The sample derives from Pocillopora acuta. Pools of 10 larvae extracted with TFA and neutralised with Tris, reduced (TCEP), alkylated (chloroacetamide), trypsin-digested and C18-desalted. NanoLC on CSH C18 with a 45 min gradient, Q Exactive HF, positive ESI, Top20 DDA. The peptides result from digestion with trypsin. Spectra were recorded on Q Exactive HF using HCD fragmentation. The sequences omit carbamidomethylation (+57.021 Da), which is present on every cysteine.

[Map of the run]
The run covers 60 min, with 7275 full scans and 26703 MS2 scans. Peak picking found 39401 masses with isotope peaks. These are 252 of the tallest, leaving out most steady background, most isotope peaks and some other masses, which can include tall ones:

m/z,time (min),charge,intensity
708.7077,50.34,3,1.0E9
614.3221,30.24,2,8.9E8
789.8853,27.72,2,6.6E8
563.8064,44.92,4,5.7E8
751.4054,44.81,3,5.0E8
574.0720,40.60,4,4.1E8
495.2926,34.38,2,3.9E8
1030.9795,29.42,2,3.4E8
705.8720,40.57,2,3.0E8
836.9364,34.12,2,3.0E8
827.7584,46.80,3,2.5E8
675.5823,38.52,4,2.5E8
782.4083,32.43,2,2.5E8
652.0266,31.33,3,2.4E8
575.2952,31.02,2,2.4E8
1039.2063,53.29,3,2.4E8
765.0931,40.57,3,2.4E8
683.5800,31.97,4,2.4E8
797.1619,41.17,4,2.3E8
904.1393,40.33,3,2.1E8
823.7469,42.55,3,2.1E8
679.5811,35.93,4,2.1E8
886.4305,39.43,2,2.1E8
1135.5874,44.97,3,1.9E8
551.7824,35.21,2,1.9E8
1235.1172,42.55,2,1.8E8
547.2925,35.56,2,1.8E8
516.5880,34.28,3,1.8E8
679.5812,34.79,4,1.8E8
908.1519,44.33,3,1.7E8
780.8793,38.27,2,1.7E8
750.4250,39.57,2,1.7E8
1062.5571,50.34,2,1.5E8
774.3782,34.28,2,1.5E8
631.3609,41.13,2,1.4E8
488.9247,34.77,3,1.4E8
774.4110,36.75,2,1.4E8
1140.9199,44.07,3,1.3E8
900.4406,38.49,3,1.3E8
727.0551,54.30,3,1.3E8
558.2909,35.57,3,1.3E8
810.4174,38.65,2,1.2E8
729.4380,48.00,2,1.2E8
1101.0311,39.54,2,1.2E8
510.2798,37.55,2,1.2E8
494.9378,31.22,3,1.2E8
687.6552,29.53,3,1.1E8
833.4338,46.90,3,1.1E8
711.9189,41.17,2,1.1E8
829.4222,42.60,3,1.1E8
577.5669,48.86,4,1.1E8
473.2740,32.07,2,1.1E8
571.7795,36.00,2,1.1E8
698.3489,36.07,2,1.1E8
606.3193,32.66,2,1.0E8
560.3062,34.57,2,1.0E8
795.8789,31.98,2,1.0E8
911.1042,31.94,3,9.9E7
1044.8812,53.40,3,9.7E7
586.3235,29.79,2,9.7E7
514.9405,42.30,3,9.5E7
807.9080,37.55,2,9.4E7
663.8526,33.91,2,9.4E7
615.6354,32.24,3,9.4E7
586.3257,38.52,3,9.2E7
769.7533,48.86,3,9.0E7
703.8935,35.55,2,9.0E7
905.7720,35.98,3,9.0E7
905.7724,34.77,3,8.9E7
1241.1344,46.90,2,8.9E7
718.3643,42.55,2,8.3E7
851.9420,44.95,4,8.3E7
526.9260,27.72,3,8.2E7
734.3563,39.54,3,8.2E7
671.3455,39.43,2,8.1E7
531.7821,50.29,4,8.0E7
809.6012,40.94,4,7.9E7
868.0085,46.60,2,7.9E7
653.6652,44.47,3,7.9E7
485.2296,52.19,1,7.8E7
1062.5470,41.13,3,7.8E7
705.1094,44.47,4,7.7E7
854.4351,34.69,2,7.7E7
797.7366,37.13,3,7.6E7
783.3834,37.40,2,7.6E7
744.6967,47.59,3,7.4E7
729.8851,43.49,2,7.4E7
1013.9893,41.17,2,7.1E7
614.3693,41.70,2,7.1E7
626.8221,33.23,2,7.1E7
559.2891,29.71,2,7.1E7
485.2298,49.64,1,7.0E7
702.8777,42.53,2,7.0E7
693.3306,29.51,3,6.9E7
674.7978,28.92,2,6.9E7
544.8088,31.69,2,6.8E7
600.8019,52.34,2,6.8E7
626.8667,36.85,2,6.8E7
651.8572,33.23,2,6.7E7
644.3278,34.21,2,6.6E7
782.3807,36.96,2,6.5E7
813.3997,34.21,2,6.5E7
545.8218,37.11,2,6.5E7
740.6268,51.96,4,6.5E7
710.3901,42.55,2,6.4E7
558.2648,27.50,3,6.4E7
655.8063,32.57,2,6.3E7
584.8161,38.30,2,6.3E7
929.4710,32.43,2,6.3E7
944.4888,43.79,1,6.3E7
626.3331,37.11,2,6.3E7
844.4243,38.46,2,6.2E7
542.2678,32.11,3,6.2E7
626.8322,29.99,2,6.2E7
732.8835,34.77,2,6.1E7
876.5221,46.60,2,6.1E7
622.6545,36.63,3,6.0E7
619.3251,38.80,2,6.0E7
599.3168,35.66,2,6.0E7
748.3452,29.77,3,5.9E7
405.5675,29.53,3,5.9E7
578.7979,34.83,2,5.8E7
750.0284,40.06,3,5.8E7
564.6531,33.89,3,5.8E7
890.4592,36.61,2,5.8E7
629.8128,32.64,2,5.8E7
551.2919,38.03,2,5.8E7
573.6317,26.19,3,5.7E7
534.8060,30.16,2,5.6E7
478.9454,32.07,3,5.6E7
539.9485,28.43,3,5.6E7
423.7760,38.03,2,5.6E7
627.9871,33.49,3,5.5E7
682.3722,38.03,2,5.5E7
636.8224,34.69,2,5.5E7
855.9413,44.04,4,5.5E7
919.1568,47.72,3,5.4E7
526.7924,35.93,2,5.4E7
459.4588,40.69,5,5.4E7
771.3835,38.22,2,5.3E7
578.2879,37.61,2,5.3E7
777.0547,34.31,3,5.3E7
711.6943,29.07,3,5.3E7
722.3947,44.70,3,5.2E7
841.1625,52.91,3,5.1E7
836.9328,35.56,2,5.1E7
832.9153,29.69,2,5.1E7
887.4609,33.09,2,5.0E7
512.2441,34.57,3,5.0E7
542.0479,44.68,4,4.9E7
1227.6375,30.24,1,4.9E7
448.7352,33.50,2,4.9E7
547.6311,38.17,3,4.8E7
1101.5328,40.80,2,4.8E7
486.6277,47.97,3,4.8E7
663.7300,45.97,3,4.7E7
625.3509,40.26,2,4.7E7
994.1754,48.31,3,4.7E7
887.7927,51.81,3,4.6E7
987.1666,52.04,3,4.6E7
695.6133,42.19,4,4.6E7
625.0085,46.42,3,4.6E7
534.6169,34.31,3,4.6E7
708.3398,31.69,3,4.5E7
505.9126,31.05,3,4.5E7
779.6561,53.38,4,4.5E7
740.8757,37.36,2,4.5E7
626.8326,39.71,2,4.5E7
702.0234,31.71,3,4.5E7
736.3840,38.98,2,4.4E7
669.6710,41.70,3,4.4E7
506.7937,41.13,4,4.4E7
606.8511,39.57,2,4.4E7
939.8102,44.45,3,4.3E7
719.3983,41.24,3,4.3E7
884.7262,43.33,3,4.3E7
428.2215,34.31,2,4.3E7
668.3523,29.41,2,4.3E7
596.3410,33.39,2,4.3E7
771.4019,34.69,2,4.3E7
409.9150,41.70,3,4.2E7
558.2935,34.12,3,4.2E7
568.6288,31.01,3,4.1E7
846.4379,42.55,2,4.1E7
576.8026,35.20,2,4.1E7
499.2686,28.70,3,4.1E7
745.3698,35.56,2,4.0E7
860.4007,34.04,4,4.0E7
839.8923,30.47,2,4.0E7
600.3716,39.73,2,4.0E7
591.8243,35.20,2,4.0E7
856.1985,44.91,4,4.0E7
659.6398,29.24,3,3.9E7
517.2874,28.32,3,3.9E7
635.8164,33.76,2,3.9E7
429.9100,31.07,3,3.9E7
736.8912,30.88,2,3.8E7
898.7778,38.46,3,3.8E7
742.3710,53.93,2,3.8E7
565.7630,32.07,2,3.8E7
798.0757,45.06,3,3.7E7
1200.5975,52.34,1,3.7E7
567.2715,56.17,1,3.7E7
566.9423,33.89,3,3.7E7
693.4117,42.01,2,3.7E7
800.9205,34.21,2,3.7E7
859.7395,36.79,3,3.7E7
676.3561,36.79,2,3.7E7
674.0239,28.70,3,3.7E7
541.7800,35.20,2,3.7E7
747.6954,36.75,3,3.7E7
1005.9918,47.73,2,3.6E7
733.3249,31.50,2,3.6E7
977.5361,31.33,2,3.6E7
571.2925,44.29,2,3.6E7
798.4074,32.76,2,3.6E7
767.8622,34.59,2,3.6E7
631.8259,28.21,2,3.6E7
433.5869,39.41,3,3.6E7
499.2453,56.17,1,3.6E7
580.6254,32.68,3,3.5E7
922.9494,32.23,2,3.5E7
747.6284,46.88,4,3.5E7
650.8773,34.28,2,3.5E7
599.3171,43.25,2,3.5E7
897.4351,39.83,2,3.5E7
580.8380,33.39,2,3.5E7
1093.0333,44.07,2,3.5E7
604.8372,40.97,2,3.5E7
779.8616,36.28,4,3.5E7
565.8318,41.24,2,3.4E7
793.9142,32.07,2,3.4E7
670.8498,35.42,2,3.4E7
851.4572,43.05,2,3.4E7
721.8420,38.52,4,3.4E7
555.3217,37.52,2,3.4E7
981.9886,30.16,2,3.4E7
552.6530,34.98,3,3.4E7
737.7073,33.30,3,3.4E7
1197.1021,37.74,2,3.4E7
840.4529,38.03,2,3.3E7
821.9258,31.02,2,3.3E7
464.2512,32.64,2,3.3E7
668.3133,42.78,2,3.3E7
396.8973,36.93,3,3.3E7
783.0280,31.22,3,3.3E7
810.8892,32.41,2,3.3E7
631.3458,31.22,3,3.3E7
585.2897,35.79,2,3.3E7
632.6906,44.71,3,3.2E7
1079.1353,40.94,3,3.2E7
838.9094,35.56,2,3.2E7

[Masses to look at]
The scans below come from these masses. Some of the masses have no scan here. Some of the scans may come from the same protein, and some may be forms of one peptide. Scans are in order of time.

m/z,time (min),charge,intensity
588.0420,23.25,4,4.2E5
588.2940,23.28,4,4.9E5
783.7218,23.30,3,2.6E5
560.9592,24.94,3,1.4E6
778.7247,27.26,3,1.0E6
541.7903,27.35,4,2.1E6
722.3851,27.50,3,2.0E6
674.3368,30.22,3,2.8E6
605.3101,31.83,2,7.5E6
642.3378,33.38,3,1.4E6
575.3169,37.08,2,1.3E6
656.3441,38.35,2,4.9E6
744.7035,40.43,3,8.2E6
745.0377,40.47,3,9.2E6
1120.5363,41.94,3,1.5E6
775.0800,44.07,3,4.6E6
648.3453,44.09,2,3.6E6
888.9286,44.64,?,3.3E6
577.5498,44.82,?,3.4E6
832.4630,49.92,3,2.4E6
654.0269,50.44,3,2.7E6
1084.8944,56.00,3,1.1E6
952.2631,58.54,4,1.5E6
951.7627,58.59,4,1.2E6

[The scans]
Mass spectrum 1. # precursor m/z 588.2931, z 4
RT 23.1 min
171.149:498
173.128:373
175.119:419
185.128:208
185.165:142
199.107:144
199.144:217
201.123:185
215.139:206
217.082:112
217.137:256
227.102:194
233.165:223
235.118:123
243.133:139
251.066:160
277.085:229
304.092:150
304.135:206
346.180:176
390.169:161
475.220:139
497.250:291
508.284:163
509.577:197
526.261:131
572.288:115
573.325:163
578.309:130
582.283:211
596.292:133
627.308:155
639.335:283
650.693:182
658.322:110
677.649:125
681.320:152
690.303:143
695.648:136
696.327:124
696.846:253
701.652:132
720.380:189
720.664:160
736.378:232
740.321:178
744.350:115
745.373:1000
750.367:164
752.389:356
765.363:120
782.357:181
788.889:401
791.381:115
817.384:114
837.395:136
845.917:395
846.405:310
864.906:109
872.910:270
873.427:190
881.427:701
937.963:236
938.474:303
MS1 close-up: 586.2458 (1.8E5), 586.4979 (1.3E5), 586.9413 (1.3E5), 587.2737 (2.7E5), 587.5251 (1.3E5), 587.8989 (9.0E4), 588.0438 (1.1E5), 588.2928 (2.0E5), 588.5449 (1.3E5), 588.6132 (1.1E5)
Fragment matches: y8++ 508.284, y10++ +FD 639.335, y11++ +D 696.846, y12++ +P 745.373, y12+++ 497.250, y13++ +S 788.889, y13+++ 526.261, y14++ +N 845.917, y15++ +A 881.427, y16++ +I 937.963, b2 +VV 199.144, b3 +M(ox) 346.180, b4 +E 475.220, y14-NH3++ 837.395, y15-NH3++ 872.910, a2 171.149, internal M(ox)EI 390.169
Candidate: VVM(ox)EIANSPDFDREQIRGEK picked at isotope +1
Estimated probability: 0.99
From: Uncharacterized protein (PMEA_00015792, A0AAU9X282, Pocillopora meandrina)

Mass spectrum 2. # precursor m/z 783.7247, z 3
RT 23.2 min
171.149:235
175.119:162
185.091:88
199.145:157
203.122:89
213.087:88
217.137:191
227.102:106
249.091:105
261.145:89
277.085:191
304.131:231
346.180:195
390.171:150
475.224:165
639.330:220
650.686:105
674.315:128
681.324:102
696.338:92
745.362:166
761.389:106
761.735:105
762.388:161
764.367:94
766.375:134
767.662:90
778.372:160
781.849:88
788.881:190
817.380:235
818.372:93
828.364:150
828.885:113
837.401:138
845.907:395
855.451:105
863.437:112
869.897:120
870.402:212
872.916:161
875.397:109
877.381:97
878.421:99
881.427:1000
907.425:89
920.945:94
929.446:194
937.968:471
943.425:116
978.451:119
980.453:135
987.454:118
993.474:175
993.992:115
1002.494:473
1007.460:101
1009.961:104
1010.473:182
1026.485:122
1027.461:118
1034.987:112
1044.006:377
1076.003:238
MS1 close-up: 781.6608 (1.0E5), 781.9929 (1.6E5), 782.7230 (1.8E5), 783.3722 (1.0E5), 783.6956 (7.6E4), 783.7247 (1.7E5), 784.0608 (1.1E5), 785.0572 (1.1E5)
Fragment matches: y10++ 639.330, y12++ +PD 745.362, y13++ +S 788.881, y14++ +N 845.907, y15++ +A 881.427, y16++ +I 937.968, y17++ +E 1002.494, y18++ +M(ox) 1076.003, b2 +VV 199.145, b3 +M(ox) 346.180, b4 +E 475.224, y14-NH3++ 837.401, y15-NH3++ 872.916, y16-NH3++ 929.446, y17-H2O++ 993.474, y17-NH3++ 993.992, y18-CH4SO++ 1044.006, a2 171.149, parent-CH4SO+++ 762.388, internal SP 185.091, internal PD 213.087, internal M(ox)E-CO 249.091, internal M(ox)E 277.085, internal M(ox)EI 390.171
Candidate: VVM(ox)EIANSPDFDREQIRGEK
Estimated probability: 0.90
From: Uncharacterized protein (PMEA_00015792, A0AAU9X282, Pocillopora meandrina)

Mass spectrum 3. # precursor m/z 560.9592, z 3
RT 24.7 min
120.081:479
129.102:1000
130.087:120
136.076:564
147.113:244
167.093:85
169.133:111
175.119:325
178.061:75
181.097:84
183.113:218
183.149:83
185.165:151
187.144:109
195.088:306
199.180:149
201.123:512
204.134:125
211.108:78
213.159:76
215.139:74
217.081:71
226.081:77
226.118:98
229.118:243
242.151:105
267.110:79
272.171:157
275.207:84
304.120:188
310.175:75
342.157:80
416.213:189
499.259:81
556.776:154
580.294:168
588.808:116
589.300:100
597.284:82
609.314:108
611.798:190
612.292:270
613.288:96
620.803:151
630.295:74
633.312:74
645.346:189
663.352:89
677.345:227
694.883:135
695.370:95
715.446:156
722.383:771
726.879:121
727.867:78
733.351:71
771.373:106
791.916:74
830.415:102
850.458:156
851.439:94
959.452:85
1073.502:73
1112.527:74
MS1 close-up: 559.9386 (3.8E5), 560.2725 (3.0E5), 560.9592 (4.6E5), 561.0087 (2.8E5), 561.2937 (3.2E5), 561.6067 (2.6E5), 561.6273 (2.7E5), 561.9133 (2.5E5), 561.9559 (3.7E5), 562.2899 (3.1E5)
Fragment matches: y1 +R 175.119, y6 722.383, y8++ +M(ox)K 499.259, y9++ +D 556.776, y10++ +Q 620.803, y11++ +L 677.345, y12++ +V 726.879, b2 +EV 229.118, y10-H2O++ 611.798, y10-NH3++ 612.292, y11-CH4SO++ 645.346, y12-CH4SO++ 694.883, b2-H2O 211.108, b3-H2O 310.175, a2 201.123, immonium Y 136.076
Candidate: EVVLQDM(ox)KPSSYIR
Estimated probability: 0.99
From: Uncharacterized protein (PMEA_00015792, A0AAU9X282, Pocillopora meandrina)

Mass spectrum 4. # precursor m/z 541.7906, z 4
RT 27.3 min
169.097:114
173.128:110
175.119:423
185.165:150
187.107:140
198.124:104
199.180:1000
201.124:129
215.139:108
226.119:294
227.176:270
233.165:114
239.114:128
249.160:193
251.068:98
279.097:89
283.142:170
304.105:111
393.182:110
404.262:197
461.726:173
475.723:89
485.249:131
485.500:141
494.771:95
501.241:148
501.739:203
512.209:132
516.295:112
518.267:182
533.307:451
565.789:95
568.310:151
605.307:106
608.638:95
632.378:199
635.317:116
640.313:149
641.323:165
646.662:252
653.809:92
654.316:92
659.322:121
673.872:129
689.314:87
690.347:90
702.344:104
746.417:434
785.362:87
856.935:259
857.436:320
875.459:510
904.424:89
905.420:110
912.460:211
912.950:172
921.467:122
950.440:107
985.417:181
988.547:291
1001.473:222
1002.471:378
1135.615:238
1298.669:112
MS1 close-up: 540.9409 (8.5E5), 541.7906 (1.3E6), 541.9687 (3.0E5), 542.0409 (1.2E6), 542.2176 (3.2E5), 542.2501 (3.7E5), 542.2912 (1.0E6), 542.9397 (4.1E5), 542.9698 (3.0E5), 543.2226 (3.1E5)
Fragment matches: y1 +R 175.119, y3 +TK 404.262, y4 +E 533.307, y5 +V 632.378, y6 +N 746.417, y7 +E 875.459, y8 +I 988.547, y8++ 494.771, y9 +F 1135.615, y9++ 568.310, y10 +Y 1298.669, y14++ 856.935, y16+++ +PQ 646.662, y16++++ 485.249, b2 +II 227.176, y10-NH3++ 641.323, a2 199.180, internal PQ-CO 198.124, internal PQ 226.119, internal PQG 283.142, internal PQGND 512.209, y16++++ iso1 485.500, y14++ iso1 857.436
Candidate: IIPQGNDKYFIENVETKR
Estimated probability: 0.99
From: Ricin B lectin domain-containing protein (pdam_00001557, A0A3M6U546, Pocillopora damicornis)

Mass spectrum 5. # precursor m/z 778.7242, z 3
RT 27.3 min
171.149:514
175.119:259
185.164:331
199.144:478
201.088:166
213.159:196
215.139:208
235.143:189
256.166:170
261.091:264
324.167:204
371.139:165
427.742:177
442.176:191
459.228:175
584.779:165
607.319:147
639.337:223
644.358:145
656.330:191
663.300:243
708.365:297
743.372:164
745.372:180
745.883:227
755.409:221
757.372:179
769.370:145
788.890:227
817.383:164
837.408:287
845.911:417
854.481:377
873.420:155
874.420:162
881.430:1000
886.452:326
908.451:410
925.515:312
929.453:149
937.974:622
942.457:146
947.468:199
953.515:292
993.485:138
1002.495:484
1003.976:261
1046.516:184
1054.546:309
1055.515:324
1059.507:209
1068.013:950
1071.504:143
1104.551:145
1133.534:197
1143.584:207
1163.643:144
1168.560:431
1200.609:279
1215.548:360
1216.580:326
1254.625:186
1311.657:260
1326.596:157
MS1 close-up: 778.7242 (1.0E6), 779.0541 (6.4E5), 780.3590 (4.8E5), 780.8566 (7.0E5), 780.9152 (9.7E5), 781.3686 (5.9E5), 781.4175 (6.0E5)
Fragment matches: y10++ 639.337, y12++ +PD 745.372, y13++ +S 788.890, y14++ +N 845.911, y15++ +A 881.430, y16++ +I 937.974, y17++ +E 1002.495, y18++ +M 1068.013, b2 +VV 199.144, b4 +ME 459.228, y16-NH3++ 929.453, y17-H2O++ 993.485, y18-NH3++ 1059.507, a2 171.149
Candidate: VVMEIANSPDFDREQIRGEK picked at isotope +1
Estimated probability: 0.90
From: Uncharacterized protein (PMEA_00015792, A0AAU9X282, Pocillopora meandrina)

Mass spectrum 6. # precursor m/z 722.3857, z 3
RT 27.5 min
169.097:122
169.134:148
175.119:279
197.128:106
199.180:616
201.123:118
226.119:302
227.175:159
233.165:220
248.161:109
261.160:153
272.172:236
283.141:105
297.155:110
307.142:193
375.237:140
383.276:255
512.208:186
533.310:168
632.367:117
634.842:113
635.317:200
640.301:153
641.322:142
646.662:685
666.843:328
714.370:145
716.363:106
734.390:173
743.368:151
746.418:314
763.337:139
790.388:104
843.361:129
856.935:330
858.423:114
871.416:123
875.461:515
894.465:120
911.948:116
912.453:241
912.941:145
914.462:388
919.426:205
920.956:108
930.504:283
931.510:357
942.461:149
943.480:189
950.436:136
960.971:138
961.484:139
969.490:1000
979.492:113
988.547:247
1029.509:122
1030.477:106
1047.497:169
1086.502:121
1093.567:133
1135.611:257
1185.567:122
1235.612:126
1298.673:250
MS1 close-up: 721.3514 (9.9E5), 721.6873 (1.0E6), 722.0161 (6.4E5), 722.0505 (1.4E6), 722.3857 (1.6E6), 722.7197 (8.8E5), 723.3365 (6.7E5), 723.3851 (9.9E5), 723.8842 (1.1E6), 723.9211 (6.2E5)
Fragment matches: y1 +R 175.119, y4 +ETK 533.310, y5 +V 632.367, y6 +N 746.418, y7 +E 875.461, y8 +I 988.547, y9 +F 1135.611, y10 +Y 1298.673, y14++ 856.935, y15++ +Q 920.956, y16++ +P 969.490, y16+++ 646.662, b2 +II 227.175, y7-NH3 858.423, y10-NH3++ 641.322, y15-H2O++ 911.948, y15-NH3++ 912.453, y16-NH3++ 960.971, a2 199.180, internal PQG 283.141, internal PQGND 512.208, internal PQGNDK 640.301
Candidate: IIPQGNDKYFIENVETKR picked at isotope +1
Estimated probability: 0.90
From: Ricin B lectin domain-containing protein (pdam_00001557, A0A3M6U546, Pocillopora damicornis)

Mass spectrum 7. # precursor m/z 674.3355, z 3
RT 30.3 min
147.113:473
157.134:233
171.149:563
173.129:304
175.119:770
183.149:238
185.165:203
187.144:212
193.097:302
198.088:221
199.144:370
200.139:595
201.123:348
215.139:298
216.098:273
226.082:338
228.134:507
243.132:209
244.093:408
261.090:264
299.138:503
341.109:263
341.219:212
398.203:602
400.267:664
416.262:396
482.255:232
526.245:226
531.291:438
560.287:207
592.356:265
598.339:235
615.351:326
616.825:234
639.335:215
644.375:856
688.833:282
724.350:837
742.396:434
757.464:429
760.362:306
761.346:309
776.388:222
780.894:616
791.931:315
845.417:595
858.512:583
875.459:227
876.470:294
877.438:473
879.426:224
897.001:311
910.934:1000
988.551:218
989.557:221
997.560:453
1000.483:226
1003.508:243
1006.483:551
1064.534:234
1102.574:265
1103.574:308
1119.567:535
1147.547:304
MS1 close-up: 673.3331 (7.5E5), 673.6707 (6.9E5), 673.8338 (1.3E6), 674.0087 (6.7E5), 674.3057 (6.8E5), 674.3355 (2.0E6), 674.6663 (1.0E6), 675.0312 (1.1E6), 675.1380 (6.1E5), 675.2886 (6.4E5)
Fragment matches: y1 +R 175.119, y3 +QI 416.262, y7++ 482.255, y11++ 688.833, y12++ +A 724.350, y13++ +I 780.894, y14++ +E 845.417, y15++ +M 910.934, b2 +VV 199.144, a2 171.149
Candidate: VVMEIANSPDFDREQIR picked at isotope +2
Estimated probability: 0.99
From: Uncharacterized protein (PMEA_00015792, A0AAU9X282, Pocillopora meandrina)

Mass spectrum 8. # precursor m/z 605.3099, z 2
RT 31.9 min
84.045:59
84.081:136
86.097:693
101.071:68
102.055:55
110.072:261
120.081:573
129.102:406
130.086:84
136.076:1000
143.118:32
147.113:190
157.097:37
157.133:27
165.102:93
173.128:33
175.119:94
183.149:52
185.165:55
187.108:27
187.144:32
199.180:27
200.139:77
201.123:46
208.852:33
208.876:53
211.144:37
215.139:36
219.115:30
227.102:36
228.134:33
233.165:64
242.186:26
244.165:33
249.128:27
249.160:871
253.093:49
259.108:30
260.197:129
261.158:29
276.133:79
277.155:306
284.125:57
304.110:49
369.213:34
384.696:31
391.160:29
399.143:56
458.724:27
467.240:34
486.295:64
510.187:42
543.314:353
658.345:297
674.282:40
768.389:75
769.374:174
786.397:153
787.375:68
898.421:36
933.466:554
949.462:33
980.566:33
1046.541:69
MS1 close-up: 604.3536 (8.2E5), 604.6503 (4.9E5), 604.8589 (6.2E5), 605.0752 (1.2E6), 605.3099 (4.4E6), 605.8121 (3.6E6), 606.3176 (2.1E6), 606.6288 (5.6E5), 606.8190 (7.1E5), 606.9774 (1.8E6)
Fragment matches: y1 +K 147.113, y2 +I 260.197, y4 +PE 486.295, y5 +G 543.314, y6 +D 658.345, y7 +Q 786.397, y8 +F 933.466, y8++ 467.240, y9 +L 1046.541, b2 +YL 277.155, y1-H2O 129.102, y1-NH3 130.086, y2-H2O 242.186, y7-H2O 768.389, y7-NH3 769.374, y7-H2O++ 384.696, y8-NH3++ 458.724, a2 249.160, internal PE 227.102, internal LF-CO 233.165, internal LF 261.158, internal FQ 276.133, internal GPE 284.125, internal FQD 391.160, immonium E-H2O 84.045, immonium K-NH3 84.081, immonium L/I 86.097, immonium Q 101.071, immonium E 102.055, immonium F 120.081, immonium Y 136.076
Candidate: YLFQDGPEIK
Estimated probability: 0.99
From: Ricin B lectin domain-containing protein (pdam_00001557, A0A3M6U546, Pocillopora damicornis)

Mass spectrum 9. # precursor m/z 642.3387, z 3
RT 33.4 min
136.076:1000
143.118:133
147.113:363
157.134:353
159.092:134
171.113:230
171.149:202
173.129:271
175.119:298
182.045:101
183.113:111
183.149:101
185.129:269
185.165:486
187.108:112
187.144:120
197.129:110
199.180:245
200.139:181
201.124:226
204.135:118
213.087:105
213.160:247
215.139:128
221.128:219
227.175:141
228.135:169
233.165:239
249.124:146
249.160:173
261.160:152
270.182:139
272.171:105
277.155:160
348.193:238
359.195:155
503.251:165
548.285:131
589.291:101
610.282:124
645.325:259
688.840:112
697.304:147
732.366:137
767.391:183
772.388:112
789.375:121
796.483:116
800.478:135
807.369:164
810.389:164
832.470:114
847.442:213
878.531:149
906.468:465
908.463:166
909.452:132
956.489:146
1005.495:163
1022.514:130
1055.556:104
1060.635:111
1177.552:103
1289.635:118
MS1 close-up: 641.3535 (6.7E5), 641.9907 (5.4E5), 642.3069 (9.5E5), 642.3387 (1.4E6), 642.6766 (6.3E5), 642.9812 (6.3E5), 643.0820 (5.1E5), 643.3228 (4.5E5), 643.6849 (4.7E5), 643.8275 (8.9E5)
Fragment matches: y1 +K 147.113, y3 +PD 359.195, y8 906.468, b2 +AL 185.129, b3 +Y 348.193, a2 157.134, internal PELAH 548.285, immonium Y 136.076
Candidate: ALYLIATN(deam)GTPELAHPDK
Estimated probability: 0.40
From: non-specific serine/threonine protein kinase (pdam_00014829, A0A3M6UD50, Pocillopora damicornis), if the peptide is right

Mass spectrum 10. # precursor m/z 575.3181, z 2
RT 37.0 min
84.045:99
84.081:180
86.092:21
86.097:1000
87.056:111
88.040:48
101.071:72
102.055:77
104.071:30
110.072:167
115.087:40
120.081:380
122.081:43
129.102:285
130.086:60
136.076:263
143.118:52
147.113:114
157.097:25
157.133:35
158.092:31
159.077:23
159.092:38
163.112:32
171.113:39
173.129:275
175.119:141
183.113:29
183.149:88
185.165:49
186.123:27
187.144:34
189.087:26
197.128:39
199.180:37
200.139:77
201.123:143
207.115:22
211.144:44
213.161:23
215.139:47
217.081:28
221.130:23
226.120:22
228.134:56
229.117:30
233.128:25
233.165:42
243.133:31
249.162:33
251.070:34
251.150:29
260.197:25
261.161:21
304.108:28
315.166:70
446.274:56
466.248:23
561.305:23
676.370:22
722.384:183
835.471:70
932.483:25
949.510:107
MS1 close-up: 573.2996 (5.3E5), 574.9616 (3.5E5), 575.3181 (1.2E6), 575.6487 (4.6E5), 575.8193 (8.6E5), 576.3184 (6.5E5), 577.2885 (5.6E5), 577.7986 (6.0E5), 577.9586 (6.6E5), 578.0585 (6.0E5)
Fragment matches: y1 +R 175.119, y4 +TGI 446.274, y6 +FE 722.384, y7 +L 835.471, y8 +N 949.510, b2 +SL 201.123, b3 +N 315.166, y1-NH3 158.092, y8-NH3 932.483, b2-H2O 183.113, a2 173.129, internal GI-CO 143.118, internal TG 159.077, internal GI 171.113, internal LN-CO 200.139, internal LN 228.134, internal LF-CO 233.165, internal LF 261.161, immonium E-H2O 84.045, immonium L/I 86.097, immonium N 87.056, immonium E 102.055, immonium F 120.081
Candidate: SLNLFETGIR
Estimated probability: 0.99
From: Vitellogenin (pdam_00002332, A0A3M6TFF8, Pocillopora damicornis)

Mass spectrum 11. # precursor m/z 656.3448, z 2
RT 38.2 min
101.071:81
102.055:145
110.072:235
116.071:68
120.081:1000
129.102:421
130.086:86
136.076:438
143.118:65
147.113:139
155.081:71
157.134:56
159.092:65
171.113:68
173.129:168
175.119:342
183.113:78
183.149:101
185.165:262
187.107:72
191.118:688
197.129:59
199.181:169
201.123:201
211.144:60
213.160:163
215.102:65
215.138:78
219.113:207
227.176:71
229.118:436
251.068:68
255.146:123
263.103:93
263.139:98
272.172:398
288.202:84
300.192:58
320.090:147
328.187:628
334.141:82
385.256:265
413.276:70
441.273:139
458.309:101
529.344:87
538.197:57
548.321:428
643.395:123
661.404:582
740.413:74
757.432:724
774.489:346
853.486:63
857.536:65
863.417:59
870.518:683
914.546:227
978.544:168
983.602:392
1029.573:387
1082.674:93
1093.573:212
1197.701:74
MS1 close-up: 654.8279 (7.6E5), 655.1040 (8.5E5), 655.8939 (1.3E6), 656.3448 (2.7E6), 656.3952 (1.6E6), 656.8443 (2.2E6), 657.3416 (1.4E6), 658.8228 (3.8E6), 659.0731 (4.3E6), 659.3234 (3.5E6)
Fragment matches: y1 +R 175.119, y2 +P 272.172, y3 +L 385.256, y4 +Y 548.321, y5 +L 661.404, y6 +I 774.489, y8 +GM(ox) 978.544, y9 +D 1093.573, b2 +AF 219.113, b3 +D 334.141, b5 +GM(ox) 538.197, y2-NH3 255.146, y8-CH4SO 914.546, y9-CH4SO 1029.573, a2 191.118, internal DGM(ox) 320.090, immonium F 120.081, immonium Y 136.076
Candidate: AFDGM(ox)ILYLPR
Estimated probability: 0.99
From: Piwi-like protein 1 (pdam_00014203, A0A3M6V534, Pocillopora damicornis)
Looks chimeric with: IDVLINNAGILR/2 at m/z 655.89, with b2 229.118, y2 288.202, b3 328.187, b4 441.273, y4 458.309, y5 529.344, y7 757.432, y8 870.518, y9 983.602, y10 1082.674, y11 1197.701

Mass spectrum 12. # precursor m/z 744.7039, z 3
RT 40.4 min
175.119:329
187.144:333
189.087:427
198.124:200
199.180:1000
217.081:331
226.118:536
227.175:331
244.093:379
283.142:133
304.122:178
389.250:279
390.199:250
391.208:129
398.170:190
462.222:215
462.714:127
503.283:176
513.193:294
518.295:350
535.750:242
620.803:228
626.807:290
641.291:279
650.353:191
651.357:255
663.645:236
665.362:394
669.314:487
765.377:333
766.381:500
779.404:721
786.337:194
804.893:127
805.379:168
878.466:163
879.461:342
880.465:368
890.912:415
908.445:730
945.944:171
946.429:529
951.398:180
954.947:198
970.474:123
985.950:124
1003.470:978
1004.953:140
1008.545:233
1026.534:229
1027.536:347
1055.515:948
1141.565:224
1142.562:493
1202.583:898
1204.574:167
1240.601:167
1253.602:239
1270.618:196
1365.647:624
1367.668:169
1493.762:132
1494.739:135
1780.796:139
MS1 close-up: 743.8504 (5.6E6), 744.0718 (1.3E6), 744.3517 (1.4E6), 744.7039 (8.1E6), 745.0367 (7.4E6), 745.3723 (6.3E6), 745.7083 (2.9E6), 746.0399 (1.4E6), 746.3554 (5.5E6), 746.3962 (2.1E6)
Fragment matches: y1 +R 175.119, y3 +TL 389.250, y4 +E 518.295, y5 +F 665.362, y6 +N 779.404, y7 +E 908.445, y8 +F 1055.515, y9 +F 1202.583, y10 +Y 1365.647, y12++ +DK 804.893, y14++ +GD 890.912, y15++ +Q 954.947, y16++ +P 1003.470, y16+++ 669.314, b2 +II 227.175, y15-H2O++ 945.944, y15-NH3++ 946.429, a2 199.180, internal PQ-CO 198.124, internal PQ 226.118, internal EN 244.093, internal PQG 283.142, internal PQGD 398.170, internal PQGDD 513.193, internal PQGDDK 641.291
Candidate: IIPQGDDKYFFENFETLR
Estimated probability: 0.99
From: Ricin B lectin domain-containing protein (pdam_00001557, A0A3M6U546, Pocillopora damicornis)

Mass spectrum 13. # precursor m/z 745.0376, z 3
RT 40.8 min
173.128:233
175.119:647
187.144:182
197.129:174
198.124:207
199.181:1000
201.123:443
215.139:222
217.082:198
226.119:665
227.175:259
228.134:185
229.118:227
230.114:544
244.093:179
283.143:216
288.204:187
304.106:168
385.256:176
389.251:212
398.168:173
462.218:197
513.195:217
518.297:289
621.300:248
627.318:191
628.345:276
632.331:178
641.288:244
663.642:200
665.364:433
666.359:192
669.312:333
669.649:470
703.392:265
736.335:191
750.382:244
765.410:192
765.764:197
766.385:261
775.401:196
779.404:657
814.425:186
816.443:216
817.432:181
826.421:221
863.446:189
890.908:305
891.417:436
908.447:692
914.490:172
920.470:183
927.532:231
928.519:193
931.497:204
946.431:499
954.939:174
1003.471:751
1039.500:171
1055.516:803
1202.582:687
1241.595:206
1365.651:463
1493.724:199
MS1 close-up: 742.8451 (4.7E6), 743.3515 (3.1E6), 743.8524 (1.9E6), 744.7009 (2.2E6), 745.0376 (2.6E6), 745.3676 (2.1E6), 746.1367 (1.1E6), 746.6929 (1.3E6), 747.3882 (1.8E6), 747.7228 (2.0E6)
Fragment matches: y1 +R 175.119, y2 +L 288.204, y3 +T 389.251, y4 +E 518.297, y5 +F 665.364, y6 +N 779.404, y7 +E 908.447, y8 +F 1055.516, y9 +F 1202.582, y10 +Y 1365.651, y11 +K 1493.724, y14++ +GDD 890.908, y15++ +Q 954.939, y16++ +P 1003.471, y16+++ 669.312, b2 +II 227.175, y7-NH3 891.417, y15-NH3++ 946.431, a2 199.181, internal TL-CO 187.144, internal TL-H2O 197.129, internal PQ-CO 198.124, internal TL 215.139, internal PQ 226.119, internal EN 244.093, internal PQGD 398.168, internal PQGDD 513.195, internal PQGDDK 641.288, y16+++ iso1 669.649
Candidate: IIPQGDDKYFFENFETLR picked at isotope +1
Estimated probability: 0.99
From: Ricin B lectin domain-containing protein (pdam_00001557, A0A3M6U546, Pocillopora damicornis)

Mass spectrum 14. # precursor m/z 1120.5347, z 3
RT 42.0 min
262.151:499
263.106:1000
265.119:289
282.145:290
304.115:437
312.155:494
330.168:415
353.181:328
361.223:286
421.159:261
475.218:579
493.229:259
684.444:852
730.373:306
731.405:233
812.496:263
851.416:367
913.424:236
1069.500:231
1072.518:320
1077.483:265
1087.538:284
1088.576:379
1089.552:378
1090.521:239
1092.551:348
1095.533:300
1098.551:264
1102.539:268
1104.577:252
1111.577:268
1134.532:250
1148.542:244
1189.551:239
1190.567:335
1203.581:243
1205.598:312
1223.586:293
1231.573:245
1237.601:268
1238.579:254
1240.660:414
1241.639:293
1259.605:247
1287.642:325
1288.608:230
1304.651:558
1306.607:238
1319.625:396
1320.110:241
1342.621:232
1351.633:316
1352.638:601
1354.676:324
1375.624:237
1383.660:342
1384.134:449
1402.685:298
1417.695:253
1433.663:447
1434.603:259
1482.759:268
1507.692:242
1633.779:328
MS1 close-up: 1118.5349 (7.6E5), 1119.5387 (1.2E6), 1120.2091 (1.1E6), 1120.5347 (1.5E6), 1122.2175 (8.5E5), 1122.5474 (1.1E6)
Fragment matches: y2 +SR 262.151, y3 +V 361.223, y6 +PLL 684.444, y7 +Q 812.496, y9 +M(ox)E 1088.576, y10 +D 1203.581, y11 +T 1304.651, y20++ 1237.601, y22++ +EY 1383.660, b3 +DIT 330.168, b4 +Y 493.229, y11-CH4SO 1240.660, y11-NH3 1287.642, y20-CH4SO++ 1205.598, b3-H2O 312.155, b4-H2O 475.218, b23-H2O++ 1433.663
Candidate: DITYVEYYQETYDKEITDM(ox)EQPLLVSR picked at isotope +2
Estimated probability: 0.55
Other candidates: DITYVEYYQ(deam)ETYDKEITDM(ox)EQPLLVSR picked at isotope +1 (0.35)
From: Piwi-like protein 1 (pdam_00014203, A0A3M6V534, Pocillopora damicornis)

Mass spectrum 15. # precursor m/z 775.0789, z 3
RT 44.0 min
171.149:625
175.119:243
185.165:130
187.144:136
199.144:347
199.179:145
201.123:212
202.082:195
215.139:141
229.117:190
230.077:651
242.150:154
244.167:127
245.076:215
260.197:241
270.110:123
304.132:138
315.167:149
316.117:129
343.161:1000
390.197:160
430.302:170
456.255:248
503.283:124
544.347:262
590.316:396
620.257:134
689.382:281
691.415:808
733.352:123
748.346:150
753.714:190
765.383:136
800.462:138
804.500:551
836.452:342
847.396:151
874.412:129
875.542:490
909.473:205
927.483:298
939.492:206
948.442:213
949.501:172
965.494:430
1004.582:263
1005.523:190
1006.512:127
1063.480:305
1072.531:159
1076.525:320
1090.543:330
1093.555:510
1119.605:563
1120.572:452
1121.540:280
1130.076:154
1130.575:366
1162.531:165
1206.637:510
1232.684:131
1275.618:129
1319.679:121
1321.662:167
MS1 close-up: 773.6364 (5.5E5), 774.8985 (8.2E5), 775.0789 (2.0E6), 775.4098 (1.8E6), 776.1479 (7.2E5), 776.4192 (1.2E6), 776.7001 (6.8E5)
Fragment matches: y2 +LK 260.197, y3++ +I 187.144, y4 +G 430.302, y5 +N 544.347, y6 +F 691.415, y7 +L 804.500, y8 +A 875.542, y9 +E 1004.582, y10 +D 1119.605, y11 +L 1232.684, b2 +VV 199.144, b9 927.483, b10 +Y 1090.543, y12-H2O++ 689.382, b9-H2O 909.473, b10-H2O 1072.531, a2 171.149, internal DEA 316.117
Candidate: VVDEKPTGTYLDEALFNGILK picked at isotope +1
Estimated probability: 0.99
From: Uncharacterized protein (PMEA_00015792, A0AAU9X282, Pocillopora meandrina)

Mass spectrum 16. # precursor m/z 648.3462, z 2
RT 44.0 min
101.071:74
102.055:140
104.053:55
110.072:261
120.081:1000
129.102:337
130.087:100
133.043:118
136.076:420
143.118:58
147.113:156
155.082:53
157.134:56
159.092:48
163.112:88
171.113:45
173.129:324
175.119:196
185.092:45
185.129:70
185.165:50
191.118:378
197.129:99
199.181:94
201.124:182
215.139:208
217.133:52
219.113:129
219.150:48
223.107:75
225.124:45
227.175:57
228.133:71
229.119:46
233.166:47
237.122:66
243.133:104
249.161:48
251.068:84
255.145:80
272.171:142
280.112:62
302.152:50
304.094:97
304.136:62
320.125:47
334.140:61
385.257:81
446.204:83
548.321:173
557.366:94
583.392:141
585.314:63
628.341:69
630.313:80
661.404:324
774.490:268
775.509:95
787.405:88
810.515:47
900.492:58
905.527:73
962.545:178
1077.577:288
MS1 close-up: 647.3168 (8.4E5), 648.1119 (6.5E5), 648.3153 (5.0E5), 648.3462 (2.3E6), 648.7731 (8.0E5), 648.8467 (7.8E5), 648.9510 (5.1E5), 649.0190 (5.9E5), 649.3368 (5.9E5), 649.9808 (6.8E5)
Against scan 11, this peptide measures about 16.00 Da lighter. Recurring here: scan 11's b2, b3, y1, y2, y3, y4, y5 and y6. Moved by the same mass: scan 11's y8 to 962.545, y9 to 1077.577.
Fragment matches: y1 +R 175.119, y2 +P 272.171, y3 +L 385.257, y4 +Y 548.321, y5 +L 661.404, y6 +I 774.490, y7 +M 905.527, y8 +G 962.545, y9 +D 1077.577, b2 +AF 219.113, b3 +D 334.140, y2-NH3 255.145, a2 191.118, internal IL-CO 199.181, internal IL 227.175, internal GMI 302.152, internal DGM 304.094, internal FDG 320.125, immonium M 104.053, immonium F 120.081, immonium Y 136.076
Candidate: AFDGMILYLPR
Estimated probability: 0.99
From: Piwi-like protein 1 (pdam_00014203, A0A3M6V534, Pocillopora damicornis)

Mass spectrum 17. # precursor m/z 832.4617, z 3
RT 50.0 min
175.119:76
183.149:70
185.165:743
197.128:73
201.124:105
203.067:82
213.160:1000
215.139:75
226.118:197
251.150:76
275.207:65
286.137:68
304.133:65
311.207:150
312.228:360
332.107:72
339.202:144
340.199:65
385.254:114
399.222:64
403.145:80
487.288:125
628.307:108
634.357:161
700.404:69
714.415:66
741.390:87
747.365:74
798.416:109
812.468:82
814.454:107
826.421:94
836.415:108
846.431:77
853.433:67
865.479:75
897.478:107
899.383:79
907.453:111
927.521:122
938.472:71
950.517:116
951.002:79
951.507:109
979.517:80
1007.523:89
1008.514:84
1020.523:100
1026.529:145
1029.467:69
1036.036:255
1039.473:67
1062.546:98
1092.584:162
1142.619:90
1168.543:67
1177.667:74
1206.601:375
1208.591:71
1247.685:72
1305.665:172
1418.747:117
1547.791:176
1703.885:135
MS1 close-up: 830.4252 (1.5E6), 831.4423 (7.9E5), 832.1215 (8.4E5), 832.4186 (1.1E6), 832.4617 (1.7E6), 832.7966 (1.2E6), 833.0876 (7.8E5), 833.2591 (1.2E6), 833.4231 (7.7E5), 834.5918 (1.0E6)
Fragment matches: y2 +KK 275.207, y4 +PD 487.288, y5 +F 634.357, y7 +SD 836.415, y8 +A 907.453, y9 +L 1020.523, y11 +GE 1206.601, y12 +V 1305.665, y13 +L 1418.747, y14 +E 1547.791, y16 +GV 1703.885, y18++ +PV 950.517, y20++ +GG 1007.523, y21++ +G 1036.036, y22++ +I 1092.584, b2 +IV 213.160, b3 +V 312.228, a2 185.165, internal PV 197.128, internal SD 203.067, internal GVE 286.137, internal GVEL 399.222
Candidate: IVVIGGGPVGVELVGELASDFPDKK
Estimated probability: 0.99
From: Ferroptosis suppressor protein 1 (pdam_00001271, A0A3M6TL31, Pocillopora damicornis)

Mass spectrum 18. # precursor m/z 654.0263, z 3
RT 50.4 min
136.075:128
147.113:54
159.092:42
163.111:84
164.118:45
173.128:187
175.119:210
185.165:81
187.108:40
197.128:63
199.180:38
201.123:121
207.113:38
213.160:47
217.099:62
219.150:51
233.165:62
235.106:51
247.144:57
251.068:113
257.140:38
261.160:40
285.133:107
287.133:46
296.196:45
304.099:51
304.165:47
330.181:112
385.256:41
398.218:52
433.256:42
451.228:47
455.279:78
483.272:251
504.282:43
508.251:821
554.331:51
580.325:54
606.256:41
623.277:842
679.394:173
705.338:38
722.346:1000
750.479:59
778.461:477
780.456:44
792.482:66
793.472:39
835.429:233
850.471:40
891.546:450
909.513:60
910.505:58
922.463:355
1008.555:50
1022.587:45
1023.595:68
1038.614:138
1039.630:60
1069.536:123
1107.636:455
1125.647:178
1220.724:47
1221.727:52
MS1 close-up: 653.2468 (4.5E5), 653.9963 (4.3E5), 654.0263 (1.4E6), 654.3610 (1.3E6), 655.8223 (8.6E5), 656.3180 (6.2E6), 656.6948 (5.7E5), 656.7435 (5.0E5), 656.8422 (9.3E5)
Fragment matches: y1 +R 175.119, y2 +E 304.165, y3 +F 451.228, y4 +G 508.251, y5 +D 623.277, y6 +V 722.346, y7 +I 835.429, y8 +S 922.463, y9 +F 1069.536, b2 +VF 247.144, b4 +VH 483.272, b5 +P 580.325, b6 +V 679.394, b7 +V 778.461, b8 +L 891.546, b9 +F 1038.614, b10 +S 1125.647, y2-NH3 287.133, y5-NH3 606.256, b10-H2O 1107.636, b11-H2O 1220.724, a2 219.150, a4 455.279, internal SI-CO 173.128, internal VL-CO 185.165, internal PV 197.128, internal SI 201.123, internal FS-CO 207.113, internal VL 213.160, internal FS-H2O 217.099, internal LF-CO 233.165, internal FS 235.106, internal LF 261.160, internal PVV 296.196, internal VHPV 433.256, b11-H2O iso1 1221.727
Candidate: VFVHPVVLFSIVDGFER
Estimated probability: 0.99
From: JAB1/MPN/MOV34 metalloenzyme domain-containing protein (pdam_00024526, A0A3M6U646, Pocillopora damicornis)

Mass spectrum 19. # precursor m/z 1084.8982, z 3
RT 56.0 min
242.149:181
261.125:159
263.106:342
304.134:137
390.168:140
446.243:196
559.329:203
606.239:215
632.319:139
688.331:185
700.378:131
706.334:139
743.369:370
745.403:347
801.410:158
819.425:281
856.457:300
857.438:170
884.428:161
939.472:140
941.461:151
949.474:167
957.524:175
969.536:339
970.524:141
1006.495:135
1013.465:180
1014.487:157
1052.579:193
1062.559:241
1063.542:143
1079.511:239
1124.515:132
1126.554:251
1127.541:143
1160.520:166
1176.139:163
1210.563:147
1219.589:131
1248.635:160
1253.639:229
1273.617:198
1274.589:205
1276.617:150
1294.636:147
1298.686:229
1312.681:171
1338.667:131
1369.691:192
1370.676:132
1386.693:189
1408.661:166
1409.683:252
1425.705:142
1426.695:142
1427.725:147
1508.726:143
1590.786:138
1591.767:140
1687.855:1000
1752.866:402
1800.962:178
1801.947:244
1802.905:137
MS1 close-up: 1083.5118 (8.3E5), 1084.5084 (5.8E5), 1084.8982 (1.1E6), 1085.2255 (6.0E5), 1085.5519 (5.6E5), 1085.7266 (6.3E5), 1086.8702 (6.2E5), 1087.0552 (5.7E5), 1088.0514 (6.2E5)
Fragment matches: y7 743.369, y8 +L 856.457, y9 +L 969.536, y12 +TDI 1298.686, y13 +E 1427.725, y14 +Y 1590.786, y15 +P 1687.855, y16 +L 1800.962, y17++ +I 957.524, y23++ 1253.639, b4 446.243, b5 +L 559.329, b6 +W 745.403, b9 +PGY 1062.559, internal PYE 390.168, internal PYETD 606.239
Candidate: FGLQLWPGYSTSILPYETDILLSADVSHK picked at isotope +2
Estimated probability: 0.90
From: Piwi-like protein 1 (pdam_00014203, A0A3M6V534, Pocillopora damicornis)

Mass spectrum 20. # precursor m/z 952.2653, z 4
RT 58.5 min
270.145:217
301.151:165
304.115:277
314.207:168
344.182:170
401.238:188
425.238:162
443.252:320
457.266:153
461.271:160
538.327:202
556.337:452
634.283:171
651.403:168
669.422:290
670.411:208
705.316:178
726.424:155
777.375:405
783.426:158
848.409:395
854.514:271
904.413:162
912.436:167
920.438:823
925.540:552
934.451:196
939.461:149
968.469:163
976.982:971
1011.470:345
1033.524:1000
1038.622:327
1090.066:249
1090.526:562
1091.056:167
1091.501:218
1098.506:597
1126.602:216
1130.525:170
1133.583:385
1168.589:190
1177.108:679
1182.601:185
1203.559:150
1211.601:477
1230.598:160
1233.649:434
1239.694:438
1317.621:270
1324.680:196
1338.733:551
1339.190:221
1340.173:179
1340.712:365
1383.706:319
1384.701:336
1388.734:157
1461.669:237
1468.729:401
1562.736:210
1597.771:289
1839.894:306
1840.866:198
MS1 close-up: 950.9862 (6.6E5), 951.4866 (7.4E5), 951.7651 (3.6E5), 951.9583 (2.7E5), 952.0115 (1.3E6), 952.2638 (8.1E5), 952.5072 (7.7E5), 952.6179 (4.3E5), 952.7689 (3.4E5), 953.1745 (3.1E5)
Fragment matches: y4 461.271, y8 777.375, y9 +A 848.409, y10 +Y 1011.470, y11 +S 1098.506, y12 +L 1211.601, y13 +L 1324.680, y15 +GS 1468.729, y16 +E 1597.771, y18 +NQ 1839.894, y18++ 920.438, y19++ +I 976.982, y20++ +L 1033.524, y21++ +L 1090.066, y22++ +S 1133.583, y23++ +S 1177.108, y24++ +I 1233.649, y27++ +GGV 1340.173, y28++ +S 1383.706, b3 +VLT 314.207, b4 +E 443.252, b5 +I 556.337, b6 +L 669.422, b9 +GQA 925.540, b10 +I 1038.622, b13 +SGG 1239.694, y19-NH3++ 968.469, y23-NH3++ 1168.589, b4-H2O 425.238, b5-H2O 538.327, b6-H2O 651.403, internal GDK 301.151, internal LTE 344.182, internal ISSL 401.238, internal LTEI 457.266
Candidate: VLTEILGQAISGGVISSLLINQEGSLLSYAGSGDKDAK picked at isotope +2
Estimated probability: 0.99
From: Roadblock/LAMTOR2 domain-containing protein (pdam_00000506, A0A3M6TYK8, Pocillopora damicornis)

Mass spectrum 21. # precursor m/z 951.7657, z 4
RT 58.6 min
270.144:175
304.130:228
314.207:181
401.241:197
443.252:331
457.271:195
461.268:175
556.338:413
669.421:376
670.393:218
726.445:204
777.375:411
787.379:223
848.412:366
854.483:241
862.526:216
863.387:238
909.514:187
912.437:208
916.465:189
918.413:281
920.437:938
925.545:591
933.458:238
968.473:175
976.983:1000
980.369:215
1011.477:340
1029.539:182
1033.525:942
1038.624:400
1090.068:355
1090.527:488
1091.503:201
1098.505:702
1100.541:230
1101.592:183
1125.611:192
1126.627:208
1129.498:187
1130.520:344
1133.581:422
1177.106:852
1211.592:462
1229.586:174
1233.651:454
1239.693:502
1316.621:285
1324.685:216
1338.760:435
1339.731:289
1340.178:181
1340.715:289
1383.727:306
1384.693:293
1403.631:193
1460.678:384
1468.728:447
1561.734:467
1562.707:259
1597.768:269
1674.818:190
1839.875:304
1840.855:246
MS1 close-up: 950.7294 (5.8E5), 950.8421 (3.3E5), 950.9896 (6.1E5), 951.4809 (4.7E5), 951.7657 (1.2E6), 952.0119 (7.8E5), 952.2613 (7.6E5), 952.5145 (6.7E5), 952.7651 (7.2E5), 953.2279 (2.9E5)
Fragment matches: y4 461.268, y8 777.375, y9 +A 848.412, y10 +Y 1011.477, y11 +S 1098.505, y12 +L 1211.592, y13 +L 1324.685, y15 +GS 1468.728, y16 +E 1597.768, y18 +NQ 1839.875, y18++ 920.437, y19++ +I 976.983, y20++ +L 1033.525, y21++ +L 1090.068, y22++ +S 1133.581, y23++ +S 1177.106, y24++ +I 1233.651, y27++ +GGV 1340.178, y28++ +S 1383.727, b3 +VLT 314.207, b4 +E 443.252, b5 +I 556.338, b6 +L 669.421, b7 +G 726.445, b9 +QA 925.545, b10 +I 1038.624, b13 +SGG 1239.693, b14 +V 1338.760, y19-NH3++ 968.473, internal ISSL 401.241
Candidate: VLTEILGQAISGGVISSLLINQEGSLLSYAGSGDKDAK
Estimated probability: 0.99
From: Roadblock/LAMTOR2 domain-containing protein (pdam_00000506, A0A3M6TYK8, Pocillopora damicornis)

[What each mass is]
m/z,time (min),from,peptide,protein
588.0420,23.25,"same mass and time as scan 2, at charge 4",VVM(ox)EIANSPDFDREQIRGEK,Uncharacterized protein (A0AAU9X282)
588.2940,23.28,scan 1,VVM(ox)EIANSPDFDREQIRGEK picked at isotope +1,Uncharacterized protein (A0AAU9X282)
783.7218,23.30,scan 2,VVM(ox)EIANSPDFDREQIRGEK,Uncharacterized protein (A0AAU9X282)
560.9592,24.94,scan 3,EVVLQDM(ox)KPSSYIR,Uncharacterized protein (A0AAU9X282)
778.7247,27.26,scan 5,VVMEIANSPDFDREQIRGEK picked at isotope +1,Uncharacterized protein (A0AAU9X282)
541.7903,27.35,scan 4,IIPQGNDKYFIENVETKR,Ricin B lectin domain-containing protein (A0A3M6U546)
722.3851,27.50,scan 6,IIPQGNDKYFIENVETKR picked at isotope +1,Ricin B lectin domain-containing protein (A0A3M6U546)
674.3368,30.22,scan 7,VVMEIANSPDFDREQIR picked at isotope +2,Uncharacterized protein (A0AAU9X282)
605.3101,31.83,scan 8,YLFQDGPEIK,Ricin B lectin domain-containing protein (A0A3M6U546)
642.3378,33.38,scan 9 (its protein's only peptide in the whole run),ALYLIATN(deam)GTPELAHPDK (only a guess),"non-specific serine/threonine protein kinase (A0A3M6UD50), if the peptide is right (rests on one peptide)"
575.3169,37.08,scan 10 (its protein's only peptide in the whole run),SLNLFETGIR,Vitellogenin (A0A3M6TFF8) (rests on one peptide)
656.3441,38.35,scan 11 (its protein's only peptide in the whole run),AFDGM(ox)ILYLPR,Piwi-like protein 1 (A0A3M6V534) (rests on one peptide)
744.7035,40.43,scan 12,IIPQGDDKYFFENFETLR,Ricin B lectin domain-containing protein (A0A3M6U546)
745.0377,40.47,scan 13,IIPQGDDKYFFENFETLR picked at isotope +1,Ricin B lectin domain-containing protein (A0A3M6U546)
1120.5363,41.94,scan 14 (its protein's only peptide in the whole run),DITYVEYYQETYDKEITDM(ox)EQPLLVSR picked at isotope +2 (uncertain),Piwi-like protein 1 (A0A3M6V534) (rests on one peptide)
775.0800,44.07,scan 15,VVDEKPTGTYLDEALFNGILK picked at isotope +1,Uncharacterized protein (A0AAU9X282)
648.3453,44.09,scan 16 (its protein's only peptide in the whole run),AFDGMILYLPR,Piwi-like protein 1 (A0A3M6V534) (rests on one peptide)
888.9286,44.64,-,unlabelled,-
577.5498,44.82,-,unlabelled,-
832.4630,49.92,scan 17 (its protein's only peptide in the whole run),IVVIGGGPVGVELVGELASDFPDKK,Ferroptosis suppressor protein 1 (A0A3M6TL31) (rests on one peptide)
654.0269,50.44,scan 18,VFVHPVVLFSIVDGFER,JAB1/MPN/MOV34 metalloenzyme domain-containing protein (A0A3M6U646)
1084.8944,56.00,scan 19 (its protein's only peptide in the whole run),FGLQLWPGYSTSILPYETDILLSADVSHK picked at isotope +2,Piwi-like protein 1 (A0A3M6V534) (rests on one peptide)
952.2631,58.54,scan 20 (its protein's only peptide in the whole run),VLTEILGQAISGGVISSLLINQEGSLLSYAGSGDKDAK picked at isotope +2,Roadblock/LAMTOR2 domain-containing protein (A0A3M6TYK8) (rests on one peptide)
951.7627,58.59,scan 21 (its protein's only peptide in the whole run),VLTEILGQAISGGVISSLLINQEGSLLSYAGSGDKDAK,Roadblock/LAMTOR2 domain-containing protein (A0A3M6TYK8) (rests on one peptide)

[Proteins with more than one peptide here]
- Scans 1, 2, 3, 5, 7 and 15: 4 peptides of Uncharacterized protein (PMEA_00015792, A0AAU9X282, Pocillopora meandrina). These scans cover residues 23-42, 109-129 and 200-213 of its 255 residues.
- Scans 4, 6, 8, 12 and 13: 3 peptides of Ricin B lectin domain-containing protein (pdam_00001557, A0A3M6U546, Pocillopora damicornis). These scans cover residues 58-67, 97-114 and 154-171 of its 214 residues.
- Scans 11, 14, 16 and 19: 3 peptides of Piwi-like protein 1 (pdam_00014203, A0A3M6V534, Pocillopora damicornis). These scans cover residues 162-172, 244-272 and 343-369 of its 814 residues.